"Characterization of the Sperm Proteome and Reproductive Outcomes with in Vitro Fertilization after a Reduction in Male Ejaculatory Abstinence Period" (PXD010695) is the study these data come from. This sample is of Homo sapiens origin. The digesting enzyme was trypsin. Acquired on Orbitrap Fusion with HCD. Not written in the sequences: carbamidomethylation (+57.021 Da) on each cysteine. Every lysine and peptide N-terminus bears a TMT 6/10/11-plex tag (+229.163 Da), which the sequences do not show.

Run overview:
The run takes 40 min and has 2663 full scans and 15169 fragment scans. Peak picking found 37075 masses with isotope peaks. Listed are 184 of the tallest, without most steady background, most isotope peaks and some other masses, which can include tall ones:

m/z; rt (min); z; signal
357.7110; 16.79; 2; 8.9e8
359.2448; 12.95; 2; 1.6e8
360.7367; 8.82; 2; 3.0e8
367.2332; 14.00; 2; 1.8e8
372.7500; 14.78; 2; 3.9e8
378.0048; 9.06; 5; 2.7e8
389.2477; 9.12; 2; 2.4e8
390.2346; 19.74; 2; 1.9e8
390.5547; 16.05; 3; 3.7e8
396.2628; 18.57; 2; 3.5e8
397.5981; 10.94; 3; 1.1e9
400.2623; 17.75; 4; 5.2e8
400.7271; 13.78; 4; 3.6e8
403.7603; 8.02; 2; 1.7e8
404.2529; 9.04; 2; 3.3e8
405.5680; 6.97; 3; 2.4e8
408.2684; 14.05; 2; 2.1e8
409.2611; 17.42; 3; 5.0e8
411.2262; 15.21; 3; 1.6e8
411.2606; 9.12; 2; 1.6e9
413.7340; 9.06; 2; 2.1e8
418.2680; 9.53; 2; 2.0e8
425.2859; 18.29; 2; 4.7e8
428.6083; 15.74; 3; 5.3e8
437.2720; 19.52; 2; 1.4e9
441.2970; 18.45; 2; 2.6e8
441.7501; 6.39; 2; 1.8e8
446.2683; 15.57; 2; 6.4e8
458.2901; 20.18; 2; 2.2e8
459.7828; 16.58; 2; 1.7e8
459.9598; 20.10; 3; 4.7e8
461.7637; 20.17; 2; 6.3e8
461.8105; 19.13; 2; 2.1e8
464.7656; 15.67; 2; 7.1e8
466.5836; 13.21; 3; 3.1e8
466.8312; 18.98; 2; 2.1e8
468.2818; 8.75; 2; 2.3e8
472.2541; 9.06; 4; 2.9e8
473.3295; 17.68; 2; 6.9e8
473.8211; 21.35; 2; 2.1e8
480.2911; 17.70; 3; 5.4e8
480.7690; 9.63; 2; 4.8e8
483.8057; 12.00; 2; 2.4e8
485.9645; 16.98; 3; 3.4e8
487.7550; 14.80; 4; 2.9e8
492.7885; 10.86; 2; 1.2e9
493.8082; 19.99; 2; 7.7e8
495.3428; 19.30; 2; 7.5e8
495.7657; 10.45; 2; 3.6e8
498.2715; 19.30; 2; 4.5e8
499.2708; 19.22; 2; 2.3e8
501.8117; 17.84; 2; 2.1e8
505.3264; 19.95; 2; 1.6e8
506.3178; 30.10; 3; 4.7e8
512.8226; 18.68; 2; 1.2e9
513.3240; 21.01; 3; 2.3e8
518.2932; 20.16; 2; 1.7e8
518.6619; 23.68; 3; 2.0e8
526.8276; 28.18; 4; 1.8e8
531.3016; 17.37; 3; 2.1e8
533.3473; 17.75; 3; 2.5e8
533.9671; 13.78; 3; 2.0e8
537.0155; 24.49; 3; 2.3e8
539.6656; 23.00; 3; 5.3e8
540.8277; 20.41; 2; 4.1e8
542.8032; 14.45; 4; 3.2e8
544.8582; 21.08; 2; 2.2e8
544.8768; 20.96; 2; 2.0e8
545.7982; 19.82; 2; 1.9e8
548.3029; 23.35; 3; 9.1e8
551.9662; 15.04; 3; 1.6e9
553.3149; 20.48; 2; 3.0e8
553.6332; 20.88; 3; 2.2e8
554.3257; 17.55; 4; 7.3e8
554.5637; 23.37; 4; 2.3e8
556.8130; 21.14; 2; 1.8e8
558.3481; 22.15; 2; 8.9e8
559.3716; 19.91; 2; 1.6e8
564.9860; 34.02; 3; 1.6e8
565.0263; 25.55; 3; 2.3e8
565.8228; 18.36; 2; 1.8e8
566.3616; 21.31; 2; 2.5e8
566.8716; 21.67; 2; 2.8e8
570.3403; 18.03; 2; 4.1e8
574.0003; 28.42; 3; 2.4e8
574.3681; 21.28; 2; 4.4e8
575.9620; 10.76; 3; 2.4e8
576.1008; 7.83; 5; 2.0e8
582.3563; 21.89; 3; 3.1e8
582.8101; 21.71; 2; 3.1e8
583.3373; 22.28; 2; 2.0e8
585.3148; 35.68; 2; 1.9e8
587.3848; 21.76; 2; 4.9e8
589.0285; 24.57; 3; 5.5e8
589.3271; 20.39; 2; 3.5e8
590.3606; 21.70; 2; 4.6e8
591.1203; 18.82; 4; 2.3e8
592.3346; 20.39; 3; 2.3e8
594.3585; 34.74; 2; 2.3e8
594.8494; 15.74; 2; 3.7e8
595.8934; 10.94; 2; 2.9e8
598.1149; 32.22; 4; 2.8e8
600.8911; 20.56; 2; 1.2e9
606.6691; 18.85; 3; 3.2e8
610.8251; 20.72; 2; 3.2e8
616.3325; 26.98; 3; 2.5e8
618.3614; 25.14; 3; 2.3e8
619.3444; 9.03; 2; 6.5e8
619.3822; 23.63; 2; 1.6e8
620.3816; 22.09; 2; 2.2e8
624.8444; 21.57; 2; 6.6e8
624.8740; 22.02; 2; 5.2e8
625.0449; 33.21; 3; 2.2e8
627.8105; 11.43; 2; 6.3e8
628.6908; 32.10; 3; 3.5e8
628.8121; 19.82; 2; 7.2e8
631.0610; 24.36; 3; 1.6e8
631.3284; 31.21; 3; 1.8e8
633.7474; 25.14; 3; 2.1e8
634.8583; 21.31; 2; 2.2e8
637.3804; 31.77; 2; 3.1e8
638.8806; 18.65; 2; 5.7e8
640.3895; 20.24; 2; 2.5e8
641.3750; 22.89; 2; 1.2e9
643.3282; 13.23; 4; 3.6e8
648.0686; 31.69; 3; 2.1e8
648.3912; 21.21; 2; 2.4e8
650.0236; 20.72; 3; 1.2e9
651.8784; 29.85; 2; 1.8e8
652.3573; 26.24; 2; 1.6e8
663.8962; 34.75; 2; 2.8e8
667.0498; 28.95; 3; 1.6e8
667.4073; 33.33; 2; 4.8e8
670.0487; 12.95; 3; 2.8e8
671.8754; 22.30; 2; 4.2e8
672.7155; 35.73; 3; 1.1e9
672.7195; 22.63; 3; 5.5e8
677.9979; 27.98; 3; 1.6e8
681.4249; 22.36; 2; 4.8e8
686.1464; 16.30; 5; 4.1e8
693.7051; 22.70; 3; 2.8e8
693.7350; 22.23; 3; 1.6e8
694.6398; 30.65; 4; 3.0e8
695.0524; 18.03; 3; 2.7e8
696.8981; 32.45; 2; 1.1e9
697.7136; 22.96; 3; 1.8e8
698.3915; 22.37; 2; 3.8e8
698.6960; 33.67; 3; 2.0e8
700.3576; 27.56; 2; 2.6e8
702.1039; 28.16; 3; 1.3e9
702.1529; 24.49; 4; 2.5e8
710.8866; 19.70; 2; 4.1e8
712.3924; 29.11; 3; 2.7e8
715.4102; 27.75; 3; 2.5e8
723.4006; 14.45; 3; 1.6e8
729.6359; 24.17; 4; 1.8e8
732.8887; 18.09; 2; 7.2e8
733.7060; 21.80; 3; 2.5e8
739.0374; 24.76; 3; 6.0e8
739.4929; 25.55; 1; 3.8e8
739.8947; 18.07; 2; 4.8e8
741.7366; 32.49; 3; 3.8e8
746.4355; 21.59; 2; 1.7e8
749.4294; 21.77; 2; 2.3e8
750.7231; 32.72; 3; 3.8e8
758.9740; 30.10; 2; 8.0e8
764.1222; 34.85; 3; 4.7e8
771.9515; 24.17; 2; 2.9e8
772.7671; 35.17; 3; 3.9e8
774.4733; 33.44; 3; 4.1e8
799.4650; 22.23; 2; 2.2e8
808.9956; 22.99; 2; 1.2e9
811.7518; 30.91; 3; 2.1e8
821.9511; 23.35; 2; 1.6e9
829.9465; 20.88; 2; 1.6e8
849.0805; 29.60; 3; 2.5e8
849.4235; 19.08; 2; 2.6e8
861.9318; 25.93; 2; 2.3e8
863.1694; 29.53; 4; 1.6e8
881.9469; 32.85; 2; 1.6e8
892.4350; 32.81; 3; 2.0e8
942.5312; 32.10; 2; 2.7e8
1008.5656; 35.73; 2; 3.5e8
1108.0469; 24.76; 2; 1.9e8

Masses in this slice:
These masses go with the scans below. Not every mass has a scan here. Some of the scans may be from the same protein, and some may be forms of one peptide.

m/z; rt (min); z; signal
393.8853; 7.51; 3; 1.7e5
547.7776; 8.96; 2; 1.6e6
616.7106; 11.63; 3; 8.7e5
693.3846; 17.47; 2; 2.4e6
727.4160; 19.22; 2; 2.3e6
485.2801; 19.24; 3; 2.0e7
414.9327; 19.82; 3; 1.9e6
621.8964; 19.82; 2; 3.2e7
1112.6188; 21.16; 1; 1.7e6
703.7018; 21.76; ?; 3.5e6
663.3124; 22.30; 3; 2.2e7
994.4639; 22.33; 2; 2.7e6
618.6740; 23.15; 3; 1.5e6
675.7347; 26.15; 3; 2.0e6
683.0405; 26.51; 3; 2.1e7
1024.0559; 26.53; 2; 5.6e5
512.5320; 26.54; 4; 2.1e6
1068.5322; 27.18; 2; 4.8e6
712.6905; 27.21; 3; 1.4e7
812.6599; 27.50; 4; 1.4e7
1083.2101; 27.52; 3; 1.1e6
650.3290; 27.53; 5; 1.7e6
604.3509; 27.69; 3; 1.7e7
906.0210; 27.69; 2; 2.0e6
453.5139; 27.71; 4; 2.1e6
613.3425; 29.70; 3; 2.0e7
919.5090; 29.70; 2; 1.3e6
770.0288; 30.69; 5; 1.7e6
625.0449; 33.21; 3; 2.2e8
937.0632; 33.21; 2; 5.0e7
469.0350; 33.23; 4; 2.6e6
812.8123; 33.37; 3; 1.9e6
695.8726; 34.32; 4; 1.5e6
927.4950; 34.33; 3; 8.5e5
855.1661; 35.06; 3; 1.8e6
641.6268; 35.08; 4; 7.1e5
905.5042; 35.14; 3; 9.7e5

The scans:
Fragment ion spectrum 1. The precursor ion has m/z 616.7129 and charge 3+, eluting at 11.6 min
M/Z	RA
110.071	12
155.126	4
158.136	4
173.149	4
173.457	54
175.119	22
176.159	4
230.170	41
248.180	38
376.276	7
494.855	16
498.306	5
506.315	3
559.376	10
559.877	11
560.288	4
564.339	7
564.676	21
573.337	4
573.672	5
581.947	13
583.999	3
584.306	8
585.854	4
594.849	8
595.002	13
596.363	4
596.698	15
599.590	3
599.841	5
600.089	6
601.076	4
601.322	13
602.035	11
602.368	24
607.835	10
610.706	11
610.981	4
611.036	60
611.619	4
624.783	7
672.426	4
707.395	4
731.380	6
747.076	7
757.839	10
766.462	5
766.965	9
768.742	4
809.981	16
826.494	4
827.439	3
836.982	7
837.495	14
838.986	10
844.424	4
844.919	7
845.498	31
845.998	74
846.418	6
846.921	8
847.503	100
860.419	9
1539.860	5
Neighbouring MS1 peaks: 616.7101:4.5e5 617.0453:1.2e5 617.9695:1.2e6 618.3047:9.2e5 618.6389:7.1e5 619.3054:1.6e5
Peak assignments: y(1) = 175.119; y(4)^2 = 494.855; y(5)^2 = 559.376; y(7)^2 = 672.426; y(9)^2 = 766.462; b(5) = 731.380; b(6) = 860.419; parent-18^3 = 610.706; parent-17^3 = 611.036; intact tag = 230.170; y(5)^2 iso1 = 559.877; y(9)^2 iso1 = 766.965
Proposed peptide: SSTPEEVKKR 95%

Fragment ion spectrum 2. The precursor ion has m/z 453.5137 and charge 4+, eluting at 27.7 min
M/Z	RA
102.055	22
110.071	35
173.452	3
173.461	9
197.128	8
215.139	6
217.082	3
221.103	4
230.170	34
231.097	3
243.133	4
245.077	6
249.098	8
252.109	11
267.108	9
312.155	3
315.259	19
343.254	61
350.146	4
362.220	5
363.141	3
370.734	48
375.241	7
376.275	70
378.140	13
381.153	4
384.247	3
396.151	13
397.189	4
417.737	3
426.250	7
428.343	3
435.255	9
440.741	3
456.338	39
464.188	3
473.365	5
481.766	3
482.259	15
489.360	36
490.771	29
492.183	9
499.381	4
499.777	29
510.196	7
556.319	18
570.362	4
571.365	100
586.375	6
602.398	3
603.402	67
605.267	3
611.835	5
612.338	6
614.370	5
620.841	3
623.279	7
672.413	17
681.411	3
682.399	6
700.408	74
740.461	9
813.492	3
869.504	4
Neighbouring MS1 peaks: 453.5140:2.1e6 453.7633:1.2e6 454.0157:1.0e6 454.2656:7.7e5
Peak assignments: y(1) = 376.275; y(2) = 489.360; y(3) = 603.402; y(4) = 740.461; y(4)^2 = 370.734; y(5) = 869.504; y(5)^2 = 435.255; y(6)^2 = 499.777; y(7)^2 = 556.319; y(8)^2 = 620.841; b(1) = 343.254; b(2) = 456.338; b(3) = 571.365; b(4) = 700.408; b(5) = 813.492; y(3)-17 = 586.375; y(4)-17^2 = 362.220; y(5)-18^2 = 426.250; y(6)-18^2 = 490.771; y(8)-18^2 = 611.835; b(4)-18 = 682.399; a(1) = 315.259; a(2) = 428.343; a(4) = 672.413; int EI-28 = 215.139; int DE-28 = 217.082; int EI = 243.133; int DE = 245.077; int EH-18 = 249.098; int HN = 252.109; int EH = 267.108; int EHN-18 = 363.141; int EEH-18 = 378.140; int EHN = 381.153; int EEH = 396.151; int EEHN = 510.196; immonium E = 102.055; immonium H = 110.071; intact tag = 230.170; y(8)-18^2 iso1 = 612.338
Proposed peptide: ILDEIEEHNIK 99%

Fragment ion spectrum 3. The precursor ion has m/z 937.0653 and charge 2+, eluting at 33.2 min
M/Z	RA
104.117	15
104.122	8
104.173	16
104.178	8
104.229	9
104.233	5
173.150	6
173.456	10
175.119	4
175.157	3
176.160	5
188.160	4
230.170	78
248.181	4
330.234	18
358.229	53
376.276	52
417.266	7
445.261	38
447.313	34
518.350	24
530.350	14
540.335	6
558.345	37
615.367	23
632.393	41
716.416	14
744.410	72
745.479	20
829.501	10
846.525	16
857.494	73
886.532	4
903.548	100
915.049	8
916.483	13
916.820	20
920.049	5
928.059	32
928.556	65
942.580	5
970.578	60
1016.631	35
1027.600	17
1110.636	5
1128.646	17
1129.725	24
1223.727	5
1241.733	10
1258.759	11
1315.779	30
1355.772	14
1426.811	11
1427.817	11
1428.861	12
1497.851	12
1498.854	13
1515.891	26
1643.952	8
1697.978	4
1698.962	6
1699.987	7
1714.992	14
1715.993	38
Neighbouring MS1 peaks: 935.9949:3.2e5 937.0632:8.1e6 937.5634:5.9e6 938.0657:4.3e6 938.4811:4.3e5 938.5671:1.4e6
Peak assignments: y(1) = 376.276; y(2) = 447.313; y(3) = 518.350; y(4) = 632.393; y(5) = 745.479; y(6) = 846.525; y(7) = 903.548; y(8) = 1016.631; y(9) = 1129.725; y(10) = 1258.759; y(11) = 1315.779; y(12) = 1428.861; y(13) = 1515.891; b(1) = 358.229; b(2) = 445.261; b(3) = 558.345; b(4) = 615.367; b(5) = 744.410; b(6) = 857.494; b(7) = 970.578; b(8) = 1027.600; b(9) = 1128.646; b(10) = 1241.733; b(11) = 1355.772; b(12) = 1426.811; b(13) = 1497.851; y(6)-17 = 829.501; b(3)-18 = 540.335; b(9)-18 = 1110.636; b(10)-18 = 1223.727; a(1) = 330.234; a(2) = 417.266; a(3) = 530.350; a(5) = 716.416; a(7) = 942.580; parent-18^2 = 928.059; parent-17^2 = 928.556; intact tag = 230.170; b(12) iso1 = 1427.817; b(13) iso1 = 1498.854
Proposed peptide: QSLGELIGTLNAAK 99%

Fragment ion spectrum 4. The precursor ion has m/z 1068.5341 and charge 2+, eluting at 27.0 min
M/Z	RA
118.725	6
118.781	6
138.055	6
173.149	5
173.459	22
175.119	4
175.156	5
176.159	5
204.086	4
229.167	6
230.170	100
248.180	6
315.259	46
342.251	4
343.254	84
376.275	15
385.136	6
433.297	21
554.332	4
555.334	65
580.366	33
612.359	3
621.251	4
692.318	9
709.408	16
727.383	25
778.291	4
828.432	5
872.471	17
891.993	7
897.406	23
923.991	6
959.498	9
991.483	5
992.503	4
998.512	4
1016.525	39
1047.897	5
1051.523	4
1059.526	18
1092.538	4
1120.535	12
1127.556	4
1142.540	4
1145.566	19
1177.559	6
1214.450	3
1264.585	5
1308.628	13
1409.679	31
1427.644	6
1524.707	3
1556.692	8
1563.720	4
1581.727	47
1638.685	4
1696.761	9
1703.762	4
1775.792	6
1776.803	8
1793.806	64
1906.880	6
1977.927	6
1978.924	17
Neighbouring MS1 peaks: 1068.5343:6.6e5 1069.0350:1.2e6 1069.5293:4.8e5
Peak assignments: y(1) = 376.275; y(2) = 433.297; y(3) = 580.366; y(4) = 709.408; y(5) = 872.471; y(6) = 959.498; y(7) = 1016.525; y(8) = 1145.566; y(9) = 1308.628; y(10) = 1409.679; y(11) = 1524.707; y(12) = 1581.727; y(13) = 1696.761; y(14) = 1793.806; y(14)^2 = 897.406; b(1) = 343.254; b(3) = 555.334; b(4) = 612.359; b(5) = 727.383; b(6) = 828.432; b(8) = 1120.535; b(9) = 1177.559; b(10) = 1264.585; b(11) = 1427.644; b(12) = 1556.692; b(13) = 1703.762; y(7)-18 = 998.512; y(8)-18 = 1127.556; y(12)-18 = 1563.720; y(14)-18 = 1775.792; a(1) = 315.259; a(8) = 1092.538; parent-18^2 = 1059.526; int PN[Deamidated]GD = 385.136; intact tag = 230.170; y(14)-18 iso1 = 1776.803
Proposed peptide: LPN[Deamidated]GDTYEGSYEFGK 99%

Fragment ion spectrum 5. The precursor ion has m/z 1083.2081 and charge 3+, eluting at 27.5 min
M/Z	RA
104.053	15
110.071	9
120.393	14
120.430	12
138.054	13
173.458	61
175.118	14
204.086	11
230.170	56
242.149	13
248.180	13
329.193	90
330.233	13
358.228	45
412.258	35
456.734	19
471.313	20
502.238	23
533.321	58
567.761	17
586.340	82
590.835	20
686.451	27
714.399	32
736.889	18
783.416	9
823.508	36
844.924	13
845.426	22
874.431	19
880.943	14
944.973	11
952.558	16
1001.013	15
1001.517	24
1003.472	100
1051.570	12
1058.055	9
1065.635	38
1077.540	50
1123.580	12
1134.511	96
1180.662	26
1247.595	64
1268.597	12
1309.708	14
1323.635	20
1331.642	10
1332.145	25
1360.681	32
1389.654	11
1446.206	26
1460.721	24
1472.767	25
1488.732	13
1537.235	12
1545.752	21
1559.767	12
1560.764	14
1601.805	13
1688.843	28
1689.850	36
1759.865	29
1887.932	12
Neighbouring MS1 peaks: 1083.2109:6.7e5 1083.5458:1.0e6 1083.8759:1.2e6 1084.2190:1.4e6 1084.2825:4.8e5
Peak assignments: y(1) = 175.118; y(3) = 329.193; y(4) = 686.451; y(5) = 823.508; y(5)^2 = 412.258; y(6) = 952.558; y(7) = 1065.635; y(7)^2 = 533.321; y(8) = 1180.662; y(8)^2 = 590.835; y(9) = 1309.708; y(10) = 1472.767; y(10)^2 = 736.889; y(11) = 1601.805; y(12) = 1688.843; y(12)^2 = 844.924; y(13) = 1759.865; y(14) = 1887.932; y(15)^2 = 1001.013; y(20)^2 = 1331.642; b(1) = 358.228; b(2) = 471.313; b(3) = 586.340; b(4) = 714.399; b(5) = 874.431; b(6) = 1003.472; b(7) = 1134.511; b(8) = 1247.595; b(9) = 1360.681; b(10) = 1488.732; b(11) = 1559.767; a(1) = 330.233; parent-17^3 = 1077.540; int LQ = 242.149; immonium M = 104.053; immonium H = 110.071; intact tag = 230.170; y(12)^2 iso1 = 845.426; y(15)^2 iso1 = 1001.517; y(20)^2 iso1 = 1332.145; b(11) iso1 = 1560.764; y(12) iso1 = 1689.850
Proposed peptide: QLDQCEMILQASEYEDLEHKPGR 99%

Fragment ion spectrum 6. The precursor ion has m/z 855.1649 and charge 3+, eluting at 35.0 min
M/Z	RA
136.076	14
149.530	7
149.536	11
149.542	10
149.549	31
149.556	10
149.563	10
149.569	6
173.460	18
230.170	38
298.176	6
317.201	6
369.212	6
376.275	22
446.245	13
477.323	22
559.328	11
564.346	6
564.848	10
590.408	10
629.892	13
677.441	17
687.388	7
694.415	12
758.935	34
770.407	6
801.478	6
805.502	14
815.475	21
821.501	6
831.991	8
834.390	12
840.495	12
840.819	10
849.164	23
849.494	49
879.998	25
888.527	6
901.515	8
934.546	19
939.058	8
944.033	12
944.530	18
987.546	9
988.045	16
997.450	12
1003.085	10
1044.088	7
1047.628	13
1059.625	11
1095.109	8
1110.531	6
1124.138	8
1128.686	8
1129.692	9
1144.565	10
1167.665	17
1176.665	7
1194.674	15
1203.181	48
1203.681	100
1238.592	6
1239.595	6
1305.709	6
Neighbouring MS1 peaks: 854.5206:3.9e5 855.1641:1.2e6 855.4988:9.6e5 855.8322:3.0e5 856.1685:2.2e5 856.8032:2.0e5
Peak assignments: y(1) = 376.275; y(2) = 477.323; y(3) = 590.408; y(4) = 677.441; y(5) = 805.502; y(6) = 934.546; y(7) = 1047.628; y(8) = 1176.665; y(9) = 1305.709; y(10)^2 = 831.991; y(11)^2 = 888.527; y(12)^2 = 939.058; y(13)^2 = 1003.085; y(14)^2 = 1059.625; y(15)^2 = 1124.138; b(1) = 317.201; b(2) = 446.245; b(3) = 559.328; b(4) = 687.388; b(6) = 901.515; b(7)^2 = 629.892; b(8)^2 = 694.415; b(9)^2 = 758.935; b(10)^2 = 815.475; b(11)^2 = 879.998; b(12)^2 = 944.033; b(13)^2 = 987.546; b(14)^2 = 1044.088; parent-18^3 = 849.164; parent-17^3 = 849.494; intact tag = 230.170; b(12)^2 iso1 = 944.530; b(13)^2 iso1 = 988.045
Proposed peptide: SEIQTLKEEIEQSLTK 99%

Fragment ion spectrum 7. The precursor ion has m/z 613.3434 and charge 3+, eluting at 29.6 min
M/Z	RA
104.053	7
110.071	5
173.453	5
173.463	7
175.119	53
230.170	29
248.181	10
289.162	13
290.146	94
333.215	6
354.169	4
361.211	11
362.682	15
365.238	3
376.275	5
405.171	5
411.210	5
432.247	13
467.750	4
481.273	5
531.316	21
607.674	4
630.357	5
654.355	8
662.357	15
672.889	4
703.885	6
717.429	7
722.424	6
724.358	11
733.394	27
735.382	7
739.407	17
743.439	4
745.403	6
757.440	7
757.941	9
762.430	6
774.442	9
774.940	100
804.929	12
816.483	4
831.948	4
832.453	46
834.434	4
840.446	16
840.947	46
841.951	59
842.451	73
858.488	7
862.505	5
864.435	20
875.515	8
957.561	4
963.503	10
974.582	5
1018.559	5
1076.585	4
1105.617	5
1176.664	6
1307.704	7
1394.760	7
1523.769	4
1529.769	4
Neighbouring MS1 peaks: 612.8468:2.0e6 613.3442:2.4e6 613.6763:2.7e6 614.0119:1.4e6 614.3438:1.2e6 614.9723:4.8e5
Peak assignments: y(1) = 175.119; y(2) = 290.146; y(3) = 405.171; y(4) = 762.430; y(5) = 875.515; y(6) = 974.582; y(7) = 1105.617; y(8) = 1176.664; y(9) = 1307.704; y(9)^2 = 654.355; y(10)^2 = 703.885; y(11)^2 = 739.407; b(1) = 361.211; b(2) = 432.247; b(3) = 531.316; b(4) = 662.357; b(5) = 733.394; b(6) = 864.435; b(7) = 963.503; b(8) = 1076.585; b(9)^2 = 717.429; b(10)^2 = 774.940; b(11)^2 = 832.453; y(4)-17 = 745.403; y(5)-17 = 858.488; y(6)-17 = 957.561; a(1) = 333.215; immonium M = 104.053; intact tag = 230.170
Proposed peptide: MAVMAMVIKDDR 99%

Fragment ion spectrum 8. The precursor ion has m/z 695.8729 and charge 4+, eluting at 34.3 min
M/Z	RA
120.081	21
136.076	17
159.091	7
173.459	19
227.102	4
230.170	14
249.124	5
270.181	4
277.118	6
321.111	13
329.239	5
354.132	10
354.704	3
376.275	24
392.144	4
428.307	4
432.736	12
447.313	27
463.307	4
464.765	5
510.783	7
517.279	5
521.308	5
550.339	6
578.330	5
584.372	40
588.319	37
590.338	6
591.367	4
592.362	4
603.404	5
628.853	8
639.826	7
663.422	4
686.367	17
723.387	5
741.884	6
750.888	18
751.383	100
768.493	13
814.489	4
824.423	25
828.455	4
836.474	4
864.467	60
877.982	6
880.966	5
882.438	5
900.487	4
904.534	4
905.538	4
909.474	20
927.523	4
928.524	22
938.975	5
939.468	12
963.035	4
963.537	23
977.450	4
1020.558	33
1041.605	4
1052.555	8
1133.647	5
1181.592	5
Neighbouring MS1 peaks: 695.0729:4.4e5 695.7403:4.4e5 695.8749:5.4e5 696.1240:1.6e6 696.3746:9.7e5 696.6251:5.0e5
Peak assignments: y(1) = 376.275; y(2) = 447.313; y(3) = 584.372; y(5) = 768.493; y(6) = 928.524; y(6)^2 = 464.765; y(7) = 1041.605; y(7)^2 = 521.308; y(8)^2 = 578.330; y(9)^2 = 628.853; y(10)^2 = 686.367; y(11)^2 = 750.888; y(12)^2 = 824.423; y(13)^2 = 880.966; y(14)^2 = 909.474; b(3) = 517.279; b(4) = 588.319; b(5) = 751.383; b(6) = 864.467; b(7) = 963.537; b(8) = 1020.558; b(9) = 1133.647; y(11)-18^2 = 741.884; a(5) = 723.387; a(6) = 836.474; int FE-28 = 249.124; int LVG = 270.181; int FE = 277.118; int FED = 392.144; immonium F = 120.081; immonium Y = 136.076; intact tag = 230.170
Proposed peptide: ASEAYLVGLFEDTNLCAIHAK 99%

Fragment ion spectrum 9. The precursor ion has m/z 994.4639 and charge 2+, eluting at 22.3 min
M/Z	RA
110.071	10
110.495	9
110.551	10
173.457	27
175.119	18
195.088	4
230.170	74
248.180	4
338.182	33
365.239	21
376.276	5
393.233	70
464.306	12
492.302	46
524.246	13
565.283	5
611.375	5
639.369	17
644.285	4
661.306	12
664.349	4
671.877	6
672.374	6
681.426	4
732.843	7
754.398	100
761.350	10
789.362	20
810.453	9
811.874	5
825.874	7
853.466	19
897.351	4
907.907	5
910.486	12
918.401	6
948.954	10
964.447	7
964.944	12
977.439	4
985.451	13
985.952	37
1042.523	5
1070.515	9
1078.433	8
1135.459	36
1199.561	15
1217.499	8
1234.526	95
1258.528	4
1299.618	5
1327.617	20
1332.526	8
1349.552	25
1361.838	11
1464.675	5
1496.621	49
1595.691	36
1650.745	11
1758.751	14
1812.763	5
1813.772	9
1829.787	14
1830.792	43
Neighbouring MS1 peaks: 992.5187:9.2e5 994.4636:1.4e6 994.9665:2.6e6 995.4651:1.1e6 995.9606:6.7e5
Peak assignments: y(1) = 175.119; y(2) = 338.182; y(4) = 524.246; y(5) = 661.306; y(6) = 789.362; y(7) = 918.401; y(8) = 1078.433; y(9) = 1135.459; y(10) = 1234.526; y(11) = 1349.552; y(12) = 1496.621; y(13) = 1595.691; b(1) = 393.233; b(2) = 492.302; b(3) = 639.369; b(4) = 754.398; b(5) = 853.466; b(6) = 910.486; b(7) = 1070.515; b(8) = 1199.561; b(9) = 1327.617; b(10) = 1464.675; b(10)^2 = 732.843; b(11)^2 = 761.350; b(12) = 1650.745; b(12)^2 = 825.874; y(5)-17 = 644.285; y(10)-17 = 1217.499; y(11)-17 = 1332.526; a(1) = 365.239; a(2) = 464.306; a(3) = 611.375; a(7) = 1042.523; a(9) = 1299.618; parent-18^2 = 985.451; parent-17^2 = 985.952; int HG = 195.088; immonium H = 110.071; intact tag = 230.170
Proposed peptide: YVFDVGCEQHGEYR 99%

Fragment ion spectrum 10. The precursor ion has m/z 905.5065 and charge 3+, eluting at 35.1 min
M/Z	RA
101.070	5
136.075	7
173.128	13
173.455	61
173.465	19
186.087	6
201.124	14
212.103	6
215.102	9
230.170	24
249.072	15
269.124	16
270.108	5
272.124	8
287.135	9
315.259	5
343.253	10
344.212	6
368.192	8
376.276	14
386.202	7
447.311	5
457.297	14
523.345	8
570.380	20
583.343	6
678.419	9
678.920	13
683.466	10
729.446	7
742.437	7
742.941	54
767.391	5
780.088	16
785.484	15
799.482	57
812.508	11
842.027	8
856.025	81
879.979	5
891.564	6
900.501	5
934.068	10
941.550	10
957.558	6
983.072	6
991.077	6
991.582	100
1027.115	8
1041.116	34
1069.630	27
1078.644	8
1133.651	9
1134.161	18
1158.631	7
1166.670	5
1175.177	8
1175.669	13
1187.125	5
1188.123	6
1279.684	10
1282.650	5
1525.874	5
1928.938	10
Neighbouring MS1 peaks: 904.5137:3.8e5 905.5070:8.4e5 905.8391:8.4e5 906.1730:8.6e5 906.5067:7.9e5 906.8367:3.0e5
Peak assignments: y(2) = 249.072; b(1) = 344.212; b(2) = 457.297; b(3) = 570.380; b(4) = 683.466; b(5) = 812.508; b(6) = 941.550; b(8)^2 = 678.419; b(9)^2 = 742.941; b(10)^2 = 799.482; b(11)^2 = 856.025; b(13)^2 = 934.068; b(14)^2 = 991.582; b(15)^2 = 1041.116; b(16)^2 = 1069.630; b(17)^2 = 1133.651; b(14)-17^2 = 983.072; b(18)-18^2 = 1175.177; b(18)-17^2 = 1175.669; int TV-28 = 173.128; int GQ = 186.087; int TV = 201.124; int DV = 215.102; int GQT-18 = 269.124; int VGD = 272.124; int GQT = 287.135; int VGQT = 386.202; immonium Q = 101.070; intact tag = 230.170; b(8)^2 iso1 = 678.920; b(17)^2 iso1 = 1134.161
Proposed peptide: NIILEEGKEILVGDVGQTVDD 90%

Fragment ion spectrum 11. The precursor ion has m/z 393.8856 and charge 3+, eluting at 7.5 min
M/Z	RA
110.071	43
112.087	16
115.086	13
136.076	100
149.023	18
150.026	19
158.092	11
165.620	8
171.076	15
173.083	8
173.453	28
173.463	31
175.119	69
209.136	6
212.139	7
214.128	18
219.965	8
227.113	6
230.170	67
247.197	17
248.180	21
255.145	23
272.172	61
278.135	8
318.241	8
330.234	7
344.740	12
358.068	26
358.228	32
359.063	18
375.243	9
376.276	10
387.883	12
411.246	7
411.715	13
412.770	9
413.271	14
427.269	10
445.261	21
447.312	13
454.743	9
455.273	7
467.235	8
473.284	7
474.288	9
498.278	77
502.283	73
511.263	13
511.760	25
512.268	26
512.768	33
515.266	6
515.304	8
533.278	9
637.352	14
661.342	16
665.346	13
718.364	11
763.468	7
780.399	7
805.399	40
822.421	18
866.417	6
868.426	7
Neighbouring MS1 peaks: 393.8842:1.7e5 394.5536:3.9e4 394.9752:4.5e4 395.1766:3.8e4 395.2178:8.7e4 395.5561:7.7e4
Peak assignments: y(1) = 175.119; y(2) = 272.172; y(4) = 515.304; y(7) = 822.421; y(7)^2 = 411.715; b(1) = 358.228; b(2) = 445.261; b(3) = 502.283; b(4) = 665.346; b(6)^2 = 454.743; y(1)-17 = 158.092; y(2)-17 = 255.145; y(3)-17 = 411.246; y(4)-17 = 498.278; y(5)-17 = 661.342; y(6)-17 = 718.364; y(7)-17 = 805.399; a(1) = 330.234; a(3) = 474.288; a(4) = 637.352; parent-18^3 = 387.883; immonium R-17 = 112.087; immonium Y = 136.076; intact tag = 230.170
Proposed peptide: QSGYSRPR 99%

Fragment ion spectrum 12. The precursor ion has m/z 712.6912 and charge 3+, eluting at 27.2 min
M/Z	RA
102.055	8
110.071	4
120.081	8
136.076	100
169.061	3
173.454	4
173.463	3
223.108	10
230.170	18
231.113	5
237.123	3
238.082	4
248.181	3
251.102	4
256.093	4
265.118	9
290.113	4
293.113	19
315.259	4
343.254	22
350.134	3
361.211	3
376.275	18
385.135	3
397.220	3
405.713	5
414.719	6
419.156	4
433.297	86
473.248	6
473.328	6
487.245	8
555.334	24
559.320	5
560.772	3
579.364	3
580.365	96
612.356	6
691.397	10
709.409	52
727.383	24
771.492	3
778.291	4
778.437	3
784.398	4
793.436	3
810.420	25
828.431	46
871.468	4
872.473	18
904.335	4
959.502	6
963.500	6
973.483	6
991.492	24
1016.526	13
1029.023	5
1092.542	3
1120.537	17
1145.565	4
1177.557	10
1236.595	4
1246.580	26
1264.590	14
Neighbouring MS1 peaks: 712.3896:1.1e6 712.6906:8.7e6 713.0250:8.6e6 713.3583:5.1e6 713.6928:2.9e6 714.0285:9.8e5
The same neutral mass as scan 4, at another charge and at about the same time. Shared peaks include scan 4's y(1), y(2), y(3), y(4), y(5), y(6), y(7) and y(8).
Peak assignments: y(1) = 376.275; y(2) = 433.297; y(3) = 580.365; y(4) = 709.409; y(5) = 872.473; y(6) = 959.502; y(7) = 1016.526; y(8) = 1145.565; b(1) = 343.254; b(3) = 555.334; b(4) = 612.356; b(5) = 727.383; b(6) = 828.431; b(7) = 991.492; b(8) = 1120.537; b(9) = 1177.557; b(10) = 1264.590; y(4)-18 = 691.397; b(6)-18 = 810.420; b(7)-18 = 973.483; b(10)-18 = 1246.580; a(1) = 315.259; a(7) = 963.500; a(8) = 1092.542; a(10) = 1236.595; int SY-28 = 223.108; int TY-28 = 237.123; int SY = 251.102; int TY = 265.118; int YE = 293.113; int YEG = 350.134; int PN[Deamidated]GD = 385.135; immonium E = 102.055; immonium F = 120.081; immonium Y = 136.076; intact tag = 230.170
Proposed peptide: LPN[Deamidated]GDTYEGSYEFGK 98%

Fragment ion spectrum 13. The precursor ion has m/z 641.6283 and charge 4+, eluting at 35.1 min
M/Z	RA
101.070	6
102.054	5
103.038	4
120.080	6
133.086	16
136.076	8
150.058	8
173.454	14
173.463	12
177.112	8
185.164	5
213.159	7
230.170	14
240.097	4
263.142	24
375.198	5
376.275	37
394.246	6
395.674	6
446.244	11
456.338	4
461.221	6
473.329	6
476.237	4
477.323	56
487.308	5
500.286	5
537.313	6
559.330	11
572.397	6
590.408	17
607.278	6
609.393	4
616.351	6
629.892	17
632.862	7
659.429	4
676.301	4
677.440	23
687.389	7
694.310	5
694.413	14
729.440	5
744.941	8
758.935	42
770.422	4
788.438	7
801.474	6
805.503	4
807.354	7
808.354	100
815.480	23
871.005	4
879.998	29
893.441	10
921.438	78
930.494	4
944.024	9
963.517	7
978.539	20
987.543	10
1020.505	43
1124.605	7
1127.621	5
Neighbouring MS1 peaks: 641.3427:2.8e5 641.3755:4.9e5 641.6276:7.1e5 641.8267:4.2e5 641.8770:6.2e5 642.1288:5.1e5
Same neutral mass as scan 6, in a different charge state and at about the same time. Recurring here: scan 6's b(11)^2, b(12)^2, b(13)^2, y(1), y(2), y(3), y(4) and y(5).
Peak assignments: y(1) = 376.275; y(2) = 477.323; y(3) = 590.408; y(4) = 677.440; y(5) = 805.503; b(2) = 446.244; b(3) = 559.330; b(4) = 687.389; b(5) = 788.438; b(7)^2 = 629.892; b(8)^2 = 694.413; b(9)^2 = 758.935; b(10)^2 = 815.480; b(11)^2 = 879.998; b(12)^2 = 944.024; b(13)^2 = 987.543; y(3)-18 = 572.397; y(4)-18 = 659.429; y(5)-18^2 = 394.246; b(5)-18 = 770.422; b(13)-18^2 = 978.539; int KE = 487.308; int KEE = 616.351; immonium Q = 101.070; immonium E = 102.054; intact tag = 230.170
Proposed peptide: SEIQTLKEEIEQSLTK 99%

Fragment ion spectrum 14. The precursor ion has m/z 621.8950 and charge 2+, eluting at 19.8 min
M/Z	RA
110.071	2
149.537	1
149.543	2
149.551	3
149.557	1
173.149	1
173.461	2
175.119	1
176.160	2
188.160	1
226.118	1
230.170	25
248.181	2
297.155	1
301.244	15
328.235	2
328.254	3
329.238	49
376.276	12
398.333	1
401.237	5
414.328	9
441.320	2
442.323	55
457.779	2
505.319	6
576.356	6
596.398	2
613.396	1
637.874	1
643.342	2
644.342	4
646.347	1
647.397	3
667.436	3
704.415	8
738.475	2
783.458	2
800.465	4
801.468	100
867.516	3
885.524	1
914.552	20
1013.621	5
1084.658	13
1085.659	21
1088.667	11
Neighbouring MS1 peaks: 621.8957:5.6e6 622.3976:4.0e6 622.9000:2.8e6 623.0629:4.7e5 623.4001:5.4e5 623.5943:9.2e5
Peak assignments: y(1) = 376.276; y(2) = 505.319; y(3) = 576.356; y(4) = 647.397; y(5) = 704.415; y(6) = 801.468; y(6)^2 = 401.237; y(7) = 914.552; y(7)^2 = 457.779; b(1) = 329.238; b(2) = 442.323; b(4) = 596.398; b(5) = 667.436; b(6) = 738.475; b(7) = 867.516; y(6)-18 = 783.458; a(1) = 301.244; a(2) = 414.328; int PGA = 226.118; int PGAA = 297.155; intact tag = 230.170
Proposed peptide: VIPGAAEK 99%

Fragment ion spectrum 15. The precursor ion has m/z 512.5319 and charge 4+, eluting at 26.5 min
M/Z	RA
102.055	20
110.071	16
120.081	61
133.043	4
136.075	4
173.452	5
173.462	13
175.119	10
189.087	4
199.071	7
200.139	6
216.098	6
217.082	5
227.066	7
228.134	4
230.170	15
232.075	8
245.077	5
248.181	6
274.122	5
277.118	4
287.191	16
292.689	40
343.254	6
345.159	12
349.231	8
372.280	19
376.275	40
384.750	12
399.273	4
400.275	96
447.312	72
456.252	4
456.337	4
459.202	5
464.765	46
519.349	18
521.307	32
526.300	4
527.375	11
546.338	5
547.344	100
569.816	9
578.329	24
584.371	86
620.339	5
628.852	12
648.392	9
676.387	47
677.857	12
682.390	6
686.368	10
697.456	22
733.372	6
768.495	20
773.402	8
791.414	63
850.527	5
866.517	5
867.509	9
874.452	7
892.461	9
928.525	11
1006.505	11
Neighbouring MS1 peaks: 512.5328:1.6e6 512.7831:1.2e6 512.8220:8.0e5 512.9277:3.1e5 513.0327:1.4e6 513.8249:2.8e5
Against scan 8, this peptide measures about 733.36 Da lighter. The peaks in common include that scan's y(3), y(5), y(6), y(6)^2, y(7)^2, y(8)^2, y(9)^2 and y(10)^2. Shifted by that mass: scan 8's b(8) to 287.191 (b(1) here), b(9) to 400.275 (b(2) here).
Peak assignments: y(1) = 376.275; y(2) = 447.312; y(3) = 584.371; y(3)^2 = 292.689; y(4) = 697.456; y(4)^2 = 349.231; y(5) = 768.495; y(5)^2 = 384.750; y(6) = 928.525; y(6)^2 = 464.765; y(7)^2 = 521.307; y(8)^2 = 578.329; y(9)^2 = 628.852; y(10)^2 = 686.368; b(1) = 287.191; b(2) = 400.275; b(3) = 547.344; b(4) = 676.387; b(5) = 791.414; b(6) = 892.461; b(7) = 1006.505; y(6)-17^2 = 456.252; y(8)-17^2 = 569.816; y(9)-17^2 = 620.339; y(10)-17^2 = 677.857; b(5)-18 = 773.402; b(6)-18 = 874.452; a(2) = 372.280; a(3) = 519.349; a(4) = 648.392; int DT-28 = 189.087; int DT-18 = 199.071; int NL-28 = 200.139; int TN = 216.098; int DT = 217.082; int ED-18 = 227.066; int NL = 228.134; int CA = 232.075; int ED = 245.077; int LC = 274.122; int FE = 277.118; int LCA = 345.159; int NLCA = 459.202; immonium E = 102.055; immonium H = 110.071; immonium F = 120.081; immonium C(cam) = 133.043; intact tag = 230.170
Proposed peptide: GLFEDTNLCAIHAK 99%

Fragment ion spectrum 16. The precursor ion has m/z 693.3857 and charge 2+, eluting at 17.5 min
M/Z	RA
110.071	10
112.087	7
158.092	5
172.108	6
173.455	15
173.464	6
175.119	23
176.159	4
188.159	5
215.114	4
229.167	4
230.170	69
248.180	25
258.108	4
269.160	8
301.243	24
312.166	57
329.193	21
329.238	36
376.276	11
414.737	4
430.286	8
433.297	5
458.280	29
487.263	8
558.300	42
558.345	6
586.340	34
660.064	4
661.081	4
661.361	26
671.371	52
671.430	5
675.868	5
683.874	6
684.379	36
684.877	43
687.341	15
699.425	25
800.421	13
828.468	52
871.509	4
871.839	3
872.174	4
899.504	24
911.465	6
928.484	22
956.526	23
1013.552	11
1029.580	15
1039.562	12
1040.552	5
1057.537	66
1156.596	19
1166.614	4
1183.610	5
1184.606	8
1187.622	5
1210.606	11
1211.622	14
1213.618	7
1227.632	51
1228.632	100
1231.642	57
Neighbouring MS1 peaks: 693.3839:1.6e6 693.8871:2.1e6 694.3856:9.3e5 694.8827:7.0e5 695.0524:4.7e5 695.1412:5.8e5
Peak assignments: y(1) = 175.119; y(3) = 329.193; y(5) = 487.263; y(6) = 558.300; y(7) = 687.341; y(8) = 800.421; y(9) = 928.484; y(10) = 1057.537; b(1) = 329.238; b(2) = 458.280; b(3) = 586.340; b(4) = 699.425; b(5) = 828.468; b(6) = 899.504; b(7) = 956.526; y(1)-17 = 158.092; y(2)-17 = 215.114; y(3)-17 = 312.166; y(9)-17 = 911.465; b(8)-18 = 1039.562; b(8)-17 = 1040.552; a(1) = 301.243; a(2) = 430.286; a(3) = 558.345; a(4) = 671.430; a(6) = 871.509; parent-18^2 = 684.379; int EQ = 258.108; immonium R-17 = 112.087; intact tag = 230.170; parent-18^2 iso1 = 684.877
Proposed peptide: VEQIEAGTPGR 99%

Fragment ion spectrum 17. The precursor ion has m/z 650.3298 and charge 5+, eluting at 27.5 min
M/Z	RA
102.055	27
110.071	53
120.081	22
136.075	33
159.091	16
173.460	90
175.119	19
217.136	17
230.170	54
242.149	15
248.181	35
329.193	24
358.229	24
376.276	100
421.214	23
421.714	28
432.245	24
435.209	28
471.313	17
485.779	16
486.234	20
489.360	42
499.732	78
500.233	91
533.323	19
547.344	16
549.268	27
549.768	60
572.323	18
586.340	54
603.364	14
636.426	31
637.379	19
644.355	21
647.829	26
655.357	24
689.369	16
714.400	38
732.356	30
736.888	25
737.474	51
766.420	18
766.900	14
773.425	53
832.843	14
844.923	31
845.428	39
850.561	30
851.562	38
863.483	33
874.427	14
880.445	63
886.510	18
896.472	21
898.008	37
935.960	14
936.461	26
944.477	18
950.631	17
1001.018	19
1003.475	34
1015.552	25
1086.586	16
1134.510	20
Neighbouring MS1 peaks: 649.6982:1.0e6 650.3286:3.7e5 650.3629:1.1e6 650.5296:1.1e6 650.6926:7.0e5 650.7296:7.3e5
Same neutral mass as scan 5, at another charge and at about the same time. Recurring here: scan 5's b(6), b(7), y(1), y(3), y(7)^2, y(10)^2, y(12)^2 and y(15)^2.
Peak assignments: y(1) = 175.119; y(3) = 329.193; y(7)^2 = 533.323; y(9)^2 = 655.357; y(10)^2 = 736.888; y(12)^2 = 844.923; y(13)^2 = 880.445; y(14)^2 = 944.477; y(15)^2 = 1001.018; b(1) = 358.229; b(2) = 471.313; b(3) = 586.340; b(4) = 714.400; b(5) = 874.427; b(6) = 1003.475; b(7) = 1134.510; y(14)-17^2 = 935.960; immonium E = 102.055; immonium H = 110.071; immonium Y = 136.075; intact tag = 230.170; y(12)^2 iso1 = 845.428; y(14)-17^2 iso1 = 936.461
Proposed peptide: QLDQCEMILQASEYEDLEHKPGR 99%

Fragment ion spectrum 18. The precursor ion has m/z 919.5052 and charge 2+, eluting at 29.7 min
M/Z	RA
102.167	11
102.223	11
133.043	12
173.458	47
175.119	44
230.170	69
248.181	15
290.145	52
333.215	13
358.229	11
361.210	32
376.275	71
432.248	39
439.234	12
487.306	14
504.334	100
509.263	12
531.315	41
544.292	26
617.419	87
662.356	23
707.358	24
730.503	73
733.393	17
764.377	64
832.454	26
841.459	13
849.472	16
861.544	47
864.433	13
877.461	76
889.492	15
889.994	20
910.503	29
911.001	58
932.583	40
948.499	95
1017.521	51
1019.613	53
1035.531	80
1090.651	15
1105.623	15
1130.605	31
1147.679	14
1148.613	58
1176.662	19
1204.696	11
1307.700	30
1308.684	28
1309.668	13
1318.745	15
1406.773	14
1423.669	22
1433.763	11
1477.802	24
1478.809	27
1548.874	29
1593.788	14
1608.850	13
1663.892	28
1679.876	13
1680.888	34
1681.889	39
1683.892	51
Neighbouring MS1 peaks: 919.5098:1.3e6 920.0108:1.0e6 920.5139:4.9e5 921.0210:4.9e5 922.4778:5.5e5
Same neutral mass as scan 7, at another charge and at about the same time. Recurring here: scan 7's b(5), b(6), b(11)^2, y(1), y(2), y(7), y(8) and y(9).
Peak assignments: y(1) = 175.119; y(2) = 290.145; y(7) = 1105.623; y(8) = 1176.662; y(9) = 1307.700; y(10) = 1406.773; y(11) = 1477.802; b(1) = 361.210; b(2) = 432.248; b(3) = 531.315; b(4) = 662.356; b(5) = 733.393; b(6) = 864.433; b(10) = 1548.874; b(11) = 1663.892; b(11)^2 = 832.454; a(1) = 333.215; parent-18^2 = 910.503; parent-17^2 = 911.001; intact tag = 230.170; y(11) iso1 = 1478.809
Proposed peptide: MAVMAMVIKDDR 90%

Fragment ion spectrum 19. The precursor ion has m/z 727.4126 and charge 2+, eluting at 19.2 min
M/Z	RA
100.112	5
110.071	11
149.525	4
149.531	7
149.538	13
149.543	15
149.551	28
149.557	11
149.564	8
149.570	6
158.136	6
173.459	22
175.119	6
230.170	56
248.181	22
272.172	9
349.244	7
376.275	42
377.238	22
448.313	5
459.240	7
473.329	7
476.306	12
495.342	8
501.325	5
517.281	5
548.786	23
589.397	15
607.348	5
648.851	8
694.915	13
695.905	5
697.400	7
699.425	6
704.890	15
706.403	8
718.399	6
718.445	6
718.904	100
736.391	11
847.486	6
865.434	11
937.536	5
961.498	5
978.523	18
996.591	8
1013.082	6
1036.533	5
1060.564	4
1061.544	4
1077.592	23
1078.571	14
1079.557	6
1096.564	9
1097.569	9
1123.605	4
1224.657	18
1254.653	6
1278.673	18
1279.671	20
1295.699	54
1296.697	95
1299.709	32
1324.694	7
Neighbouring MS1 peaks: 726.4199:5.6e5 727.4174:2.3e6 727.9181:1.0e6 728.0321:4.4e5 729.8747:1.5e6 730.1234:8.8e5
Peak assignments: y(1) = 376.275; y(3) = 589.397; y(4) = 718.445; y(5) = 847.486; y(6) = 978.523; y(7) = 1077.592; b(1) = 377.238; b(2) = 476.306; b(3) = 607.348; b(4) = 736.391; b(5) = 865.434; y(6)-17 = 961.498; a(1) = 349.244; a(2) = 448.313; parent-17^2 = 718.904; intact tag = 230.170
Proposed peptide: FVMEEGRK 90%

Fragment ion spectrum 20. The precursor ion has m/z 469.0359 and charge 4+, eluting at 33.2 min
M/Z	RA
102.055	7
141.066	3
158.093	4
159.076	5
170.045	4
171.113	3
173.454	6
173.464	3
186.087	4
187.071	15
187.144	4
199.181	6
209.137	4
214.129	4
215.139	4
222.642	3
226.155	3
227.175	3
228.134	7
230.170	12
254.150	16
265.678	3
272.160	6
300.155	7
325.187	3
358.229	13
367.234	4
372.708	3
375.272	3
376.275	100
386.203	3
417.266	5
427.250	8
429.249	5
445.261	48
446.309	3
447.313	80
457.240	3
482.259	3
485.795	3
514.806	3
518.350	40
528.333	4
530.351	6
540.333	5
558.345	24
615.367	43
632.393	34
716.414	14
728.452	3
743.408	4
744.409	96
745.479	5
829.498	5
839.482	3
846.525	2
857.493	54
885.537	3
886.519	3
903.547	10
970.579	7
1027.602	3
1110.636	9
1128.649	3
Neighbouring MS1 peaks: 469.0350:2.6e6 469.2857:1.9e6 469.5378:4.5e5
Same neutral mass as scan 3, at another charge and at about the same time. Recurring here: that scan's b(9), y(1), y(2), y(3), y(4), y(5), y(6) and y(7).
Peak assignments: y(1) = 376.275; y(2) = 447.313; y(3) = 518.350; y(4) = 632.393; y(5) = 745.479; y(6) = 846.525; y(7) = 903.547; b(1) = 358.229; b(2) = 445.261; b(3) = 558.345; b(4) = 615.367; b(5) = 744.409; b(6) = 857.493; b(7) = 970.579; b(8) = 1027.602; b(9) = 1128.649; y(5)-17 = 728.452; y(6)-17 = 829.498; y(7)-18 = 885.537; y(7)-17 = 886.519; b(2)-18 = 427.250; b(3)-18 = 540.333; b(6)-18 = 839.482; b(9)-18 = 1110.636; a(2) = 417.266; a(3) = 530.351; a(5) = 716.414; int GT-18 = 141.066; int NA-28 = 158.093; int GT = 159.076; int LG = 171.113; int NA = 186.087; int GE = 187.071; int TL-28 = 187.144; int LI-28 = 199.181; int TL = 215.139; int LI = 227.175; int LN = 228.134; int IGT-18 = 254.150; int IGT = 272.160; int LGE = 300.155; int GTLN = 386.203; immonium E = 102.055; intact tag = 230.170
Proposed peptide: QSLGELIGTLNAAK 99%

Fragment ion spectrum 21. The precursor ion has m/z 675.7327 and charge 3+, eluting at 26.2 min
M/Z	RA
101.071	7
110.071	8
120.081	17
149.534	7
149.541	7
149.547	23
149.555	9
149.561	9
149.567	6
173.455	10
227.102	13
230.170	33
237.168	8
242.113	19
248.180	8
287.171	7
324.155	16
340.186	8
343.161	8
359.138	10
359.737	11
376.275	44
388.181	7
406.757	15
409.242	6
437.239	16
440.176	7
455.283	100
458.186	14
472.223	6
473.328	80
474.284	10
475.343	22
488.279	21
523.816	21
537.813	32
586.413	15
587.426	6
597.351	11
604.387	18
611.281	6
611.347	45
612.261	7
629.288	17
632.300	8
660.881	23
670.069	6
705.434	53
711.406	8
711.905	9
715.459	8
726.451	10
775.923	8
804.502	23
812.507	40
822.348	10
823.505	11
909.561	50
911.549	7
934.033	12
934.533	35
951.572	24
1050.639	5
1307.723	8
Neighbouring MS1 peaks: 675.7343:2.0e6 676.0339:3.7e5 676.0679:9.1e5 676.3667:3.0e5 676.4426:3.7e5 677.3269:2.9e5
Peak assignments: y(1) = 376.275; y(2) = 475.343; y(3) = 604.387; y(4) = 705.434; y(5) = 804.502; y(6) = 951.572; y(7) = 1050.639; y(9) = 1307.723; b(1) = 587.426; b(2)^2 = 359.737; b(4)^2 = 488.279; b(5)^2 = 537.813; b(6)^2 = 611.347; b(7)^2 = 660.881; b(8)^2 = 711.406; b(9)^2 = 775.923; immonium F = 120.081; intact tag = 230.170; b(8)^2 iso1 = 711.905
Proposed peptide: KMPCVFVTEVK 99%

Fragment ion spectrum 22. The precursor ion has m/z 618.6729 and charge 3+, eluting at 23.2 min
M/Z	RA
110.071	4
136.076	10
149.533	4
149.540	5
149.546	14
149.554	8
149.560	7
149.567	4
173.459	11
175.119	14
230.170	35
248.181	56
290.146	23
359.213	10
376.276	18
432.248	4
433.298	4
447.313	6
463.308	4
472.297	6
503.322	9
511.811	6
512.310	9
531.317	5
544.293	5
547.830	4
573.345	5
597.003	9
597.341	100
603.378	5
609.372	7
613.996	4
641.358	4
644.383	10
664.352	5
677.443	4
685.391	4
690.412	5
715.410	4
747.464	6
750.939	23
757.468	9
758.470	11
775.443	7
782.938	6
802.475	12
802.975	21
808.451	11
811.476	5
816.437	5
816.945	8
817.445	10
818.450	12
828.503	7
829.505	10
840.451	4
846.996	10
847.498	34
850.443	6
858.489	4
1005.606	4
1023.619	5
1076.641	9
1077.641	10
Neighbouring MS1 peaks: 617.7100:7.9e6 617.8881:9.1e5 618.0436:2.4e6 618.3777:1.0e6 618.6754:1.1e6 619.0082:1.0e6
Compared with scan 7, this peptide measures about 15.99 Da heavier. Recurring here: scan 7's b(2), b(3), y(1) and y(2). Moved by the same mass, divided by the ion's charge: that scan's b(10)^2 to 782.938, b(11)^2 to 840.451.
Peak assignments: y(1) = 175.119; y(2) = 290.146; b(2) = 432.248; b(3) = 531.317; b(10)^2 = 782.938; b(11)^2 = 840.451; y(5)-17 = 858.489; b(6)-64 = 816.437; a(3) = 503.322; parent-64^3 = 597.341; intact tag = 230.170
Proposed peptide: MAVMAM[Oxidation]VIKDDR 55% or MAVM[Oxidation]AMVIKDDR 35%
The doubt is over which residue is modified.

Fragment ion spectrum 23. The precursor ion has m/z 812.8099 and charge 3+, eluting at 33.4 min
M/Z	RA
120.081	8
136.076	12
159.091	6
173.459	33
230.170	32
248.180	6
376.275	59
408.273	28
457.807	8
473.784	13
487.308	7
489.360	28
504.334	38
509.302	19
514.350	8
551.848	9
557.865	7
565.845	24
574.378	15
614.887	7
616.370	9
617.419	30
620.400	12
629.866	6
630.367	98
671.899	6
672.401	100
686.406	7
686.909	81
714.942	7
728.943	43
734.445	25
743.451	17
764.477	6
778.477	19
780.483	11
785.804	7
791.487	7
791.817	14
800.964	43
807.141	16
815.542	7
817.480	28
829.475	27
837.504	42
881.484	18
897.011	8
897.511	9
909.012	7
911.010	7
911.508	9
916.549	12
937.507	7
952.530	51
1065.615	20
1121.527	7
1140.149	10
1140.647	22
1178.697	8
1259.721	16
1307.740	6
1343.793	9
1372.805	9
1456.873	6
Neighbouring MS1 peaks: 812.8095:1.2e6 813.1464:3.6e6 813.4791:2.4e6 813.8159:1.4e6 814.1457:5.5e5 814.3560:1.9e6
Peak assignments: y(1) = 376.275; y(2) = 489.360; y(3) = 620.400; y(4) = 734.445; y(5) = 881.484; b(3) = 815.542; b(3)^2 = 408.273; b(4)^2 = 457.807; b(5)^2 = 514.350; b(6)^2 = 557.865; b(7)^2 = 614.887; b(8) = 1343.793; b(8)^2 = 672.401; b(9) = 1456.873; b(9)^2 = 728.943; b(10)^2 = 778.477; b(12)^2 = 909.012; y(5)-64 = 817.480; y(6)-64 = 916.549; parent-17^3 = 807.141; intact tag = 230.170
Proposed peptide: KLDVLSNDLVM[Oxidation]NMLK 99%

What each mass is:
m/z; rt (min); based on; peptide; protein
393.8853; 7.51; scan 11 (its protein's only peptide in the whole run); QSGYSRPR; SRRM5 (rests on one peptide)
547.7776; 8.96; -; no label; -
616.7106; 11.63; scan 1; SSTPEEVKKR; CFL1
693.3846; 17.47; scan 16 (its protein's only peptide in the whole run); VEQIEAGTPGR; TXNRD1 (rests on one peptide)
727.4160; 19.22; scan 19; FVMEEGRK; FBP1
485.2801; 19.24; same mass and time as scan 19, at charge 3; FVMEEGRK; FBP1
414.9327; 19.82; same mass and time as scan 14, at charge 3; VIPGAAEK; SEPTIN2
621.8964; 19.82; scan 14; VIPGAAEK; SEPTIN2
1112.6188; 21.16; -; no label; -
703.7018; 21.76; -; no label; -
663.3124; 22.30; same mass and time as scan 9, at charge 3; YVFDVGCEQHGEYR; RSPH1
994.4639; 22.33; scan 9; YVFDVGCEQHGEYR; RSPH1
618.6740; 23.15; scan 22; MAVMAM[Oxidation]VIKDDR (site uncertain); HDDC2
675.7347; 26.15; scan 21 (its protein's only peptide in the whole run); KMPCVFVTEVK; RLIG1 (rests on one peptide)
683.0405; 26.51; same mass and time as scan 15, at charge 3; GLFEDTNLCAIHAK; H3-3A (or a close relative)
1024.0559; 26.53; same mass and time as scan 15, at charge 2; GLFEDTNLCAIHAK; H3-3A (or a close relative)
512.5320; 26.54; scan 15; GLFEDTNLCAIHAK; H3-3A (or a close relative)
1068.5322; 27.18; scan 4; LPN[Deamidated]GDTYEGSYEFGK; RSPH1
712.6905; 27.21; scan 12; LPN[Deamidated]GDTYEGSYEFGK; RSPH1
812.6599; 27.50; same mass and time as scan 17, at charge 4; QLDQCEMILQASEYEDLEHKPGR; HDDC2
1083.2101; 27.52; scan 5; QLDQCEMILQASEYEDLEHKPGR; HDDC2
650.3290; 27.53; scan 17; QLDQCEMILQASEYEDLEHKPGR; HDDC2
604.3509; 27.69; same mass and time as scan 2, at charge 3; ILDEIEEHNIK; SEPTIN2
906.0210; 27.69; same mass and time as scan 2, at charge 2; ILDEIEEHNIK; SEPTIN2
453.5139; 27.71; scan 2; ILDEIEEHNIK; SEPTIN2
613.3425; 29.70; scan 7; MAVMAMVIKDDR; HDDC2
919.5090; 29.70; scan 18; MAVMAMVIKDDR; HDDC2
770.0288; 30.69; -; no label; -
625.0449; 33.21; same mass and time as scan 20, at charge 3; QSLGELIGTLNAAK; TPI1
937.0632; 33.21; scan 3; QSLGELIGTLNAAK; TPI1
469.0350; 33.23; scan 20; QSLGELIGTLNAAK; TPI1
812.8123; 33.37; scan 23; KLDVLSNDLVM[Oxidation]NMLK; FBP1
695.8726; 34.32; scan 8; ASEAYLVGLFEDTNLCAIHAK; H3-3A (or a close relative)
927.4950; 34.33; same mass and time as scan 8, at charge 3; ASEAYLVGLFEDTNLCAIHAK; H3-3A (or a close relative)
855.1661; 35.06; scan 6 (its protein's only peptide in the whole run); SEIQTLKEEIEQSLTK; TRIM25 (rests on one peptide)
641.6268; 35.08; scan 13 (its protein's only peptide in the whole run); SEIQTLKEEIEQSLTK; TRIM25 (rests on one peptide)
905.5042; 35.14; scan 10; NIILEEGKEILVGDVGQTVDD; CFL1

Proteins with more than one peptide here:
- Scans 1 and 10: 2 peptides of Cofilin-1 (CFL1, P23528). These scans cover residues 23-32 and 46-66 of its 166 residues.
- Scans 2 and 14: 2 peptides of Septin-2 (SEPTIN2, Q15019). These scans cover residues 67-74 and 199-209 of its 361 residues.
- Scans 4, 9 and 12: 2 peptides of Radial spoke head 1 homolog (RSPH1, Q8WYR4). These scans cover residues 38-52 and 174-187 of its 309 residues.
- Scans 5, 7, 17, 18 and 22: 2 peptides of 5'-deoxynucleotidase HDDC2 (HDDC2, Q7Z4H3). These scans cover residues 53-64 and 141-163 of its 204 residues.
- Scans 8 and 15: 2 peptides of Histone H3.3 (H3-3A, P84243). These scans cover residues 96-116 of its 136 residues. Each could also come from a close relative.
- Scans 19 and 23: 2 peptides of Fructose-1,6-bisphosphatase 1 (FBP1, P09467). These scans cover residues 17-24 and 73-87 of its 338 residues.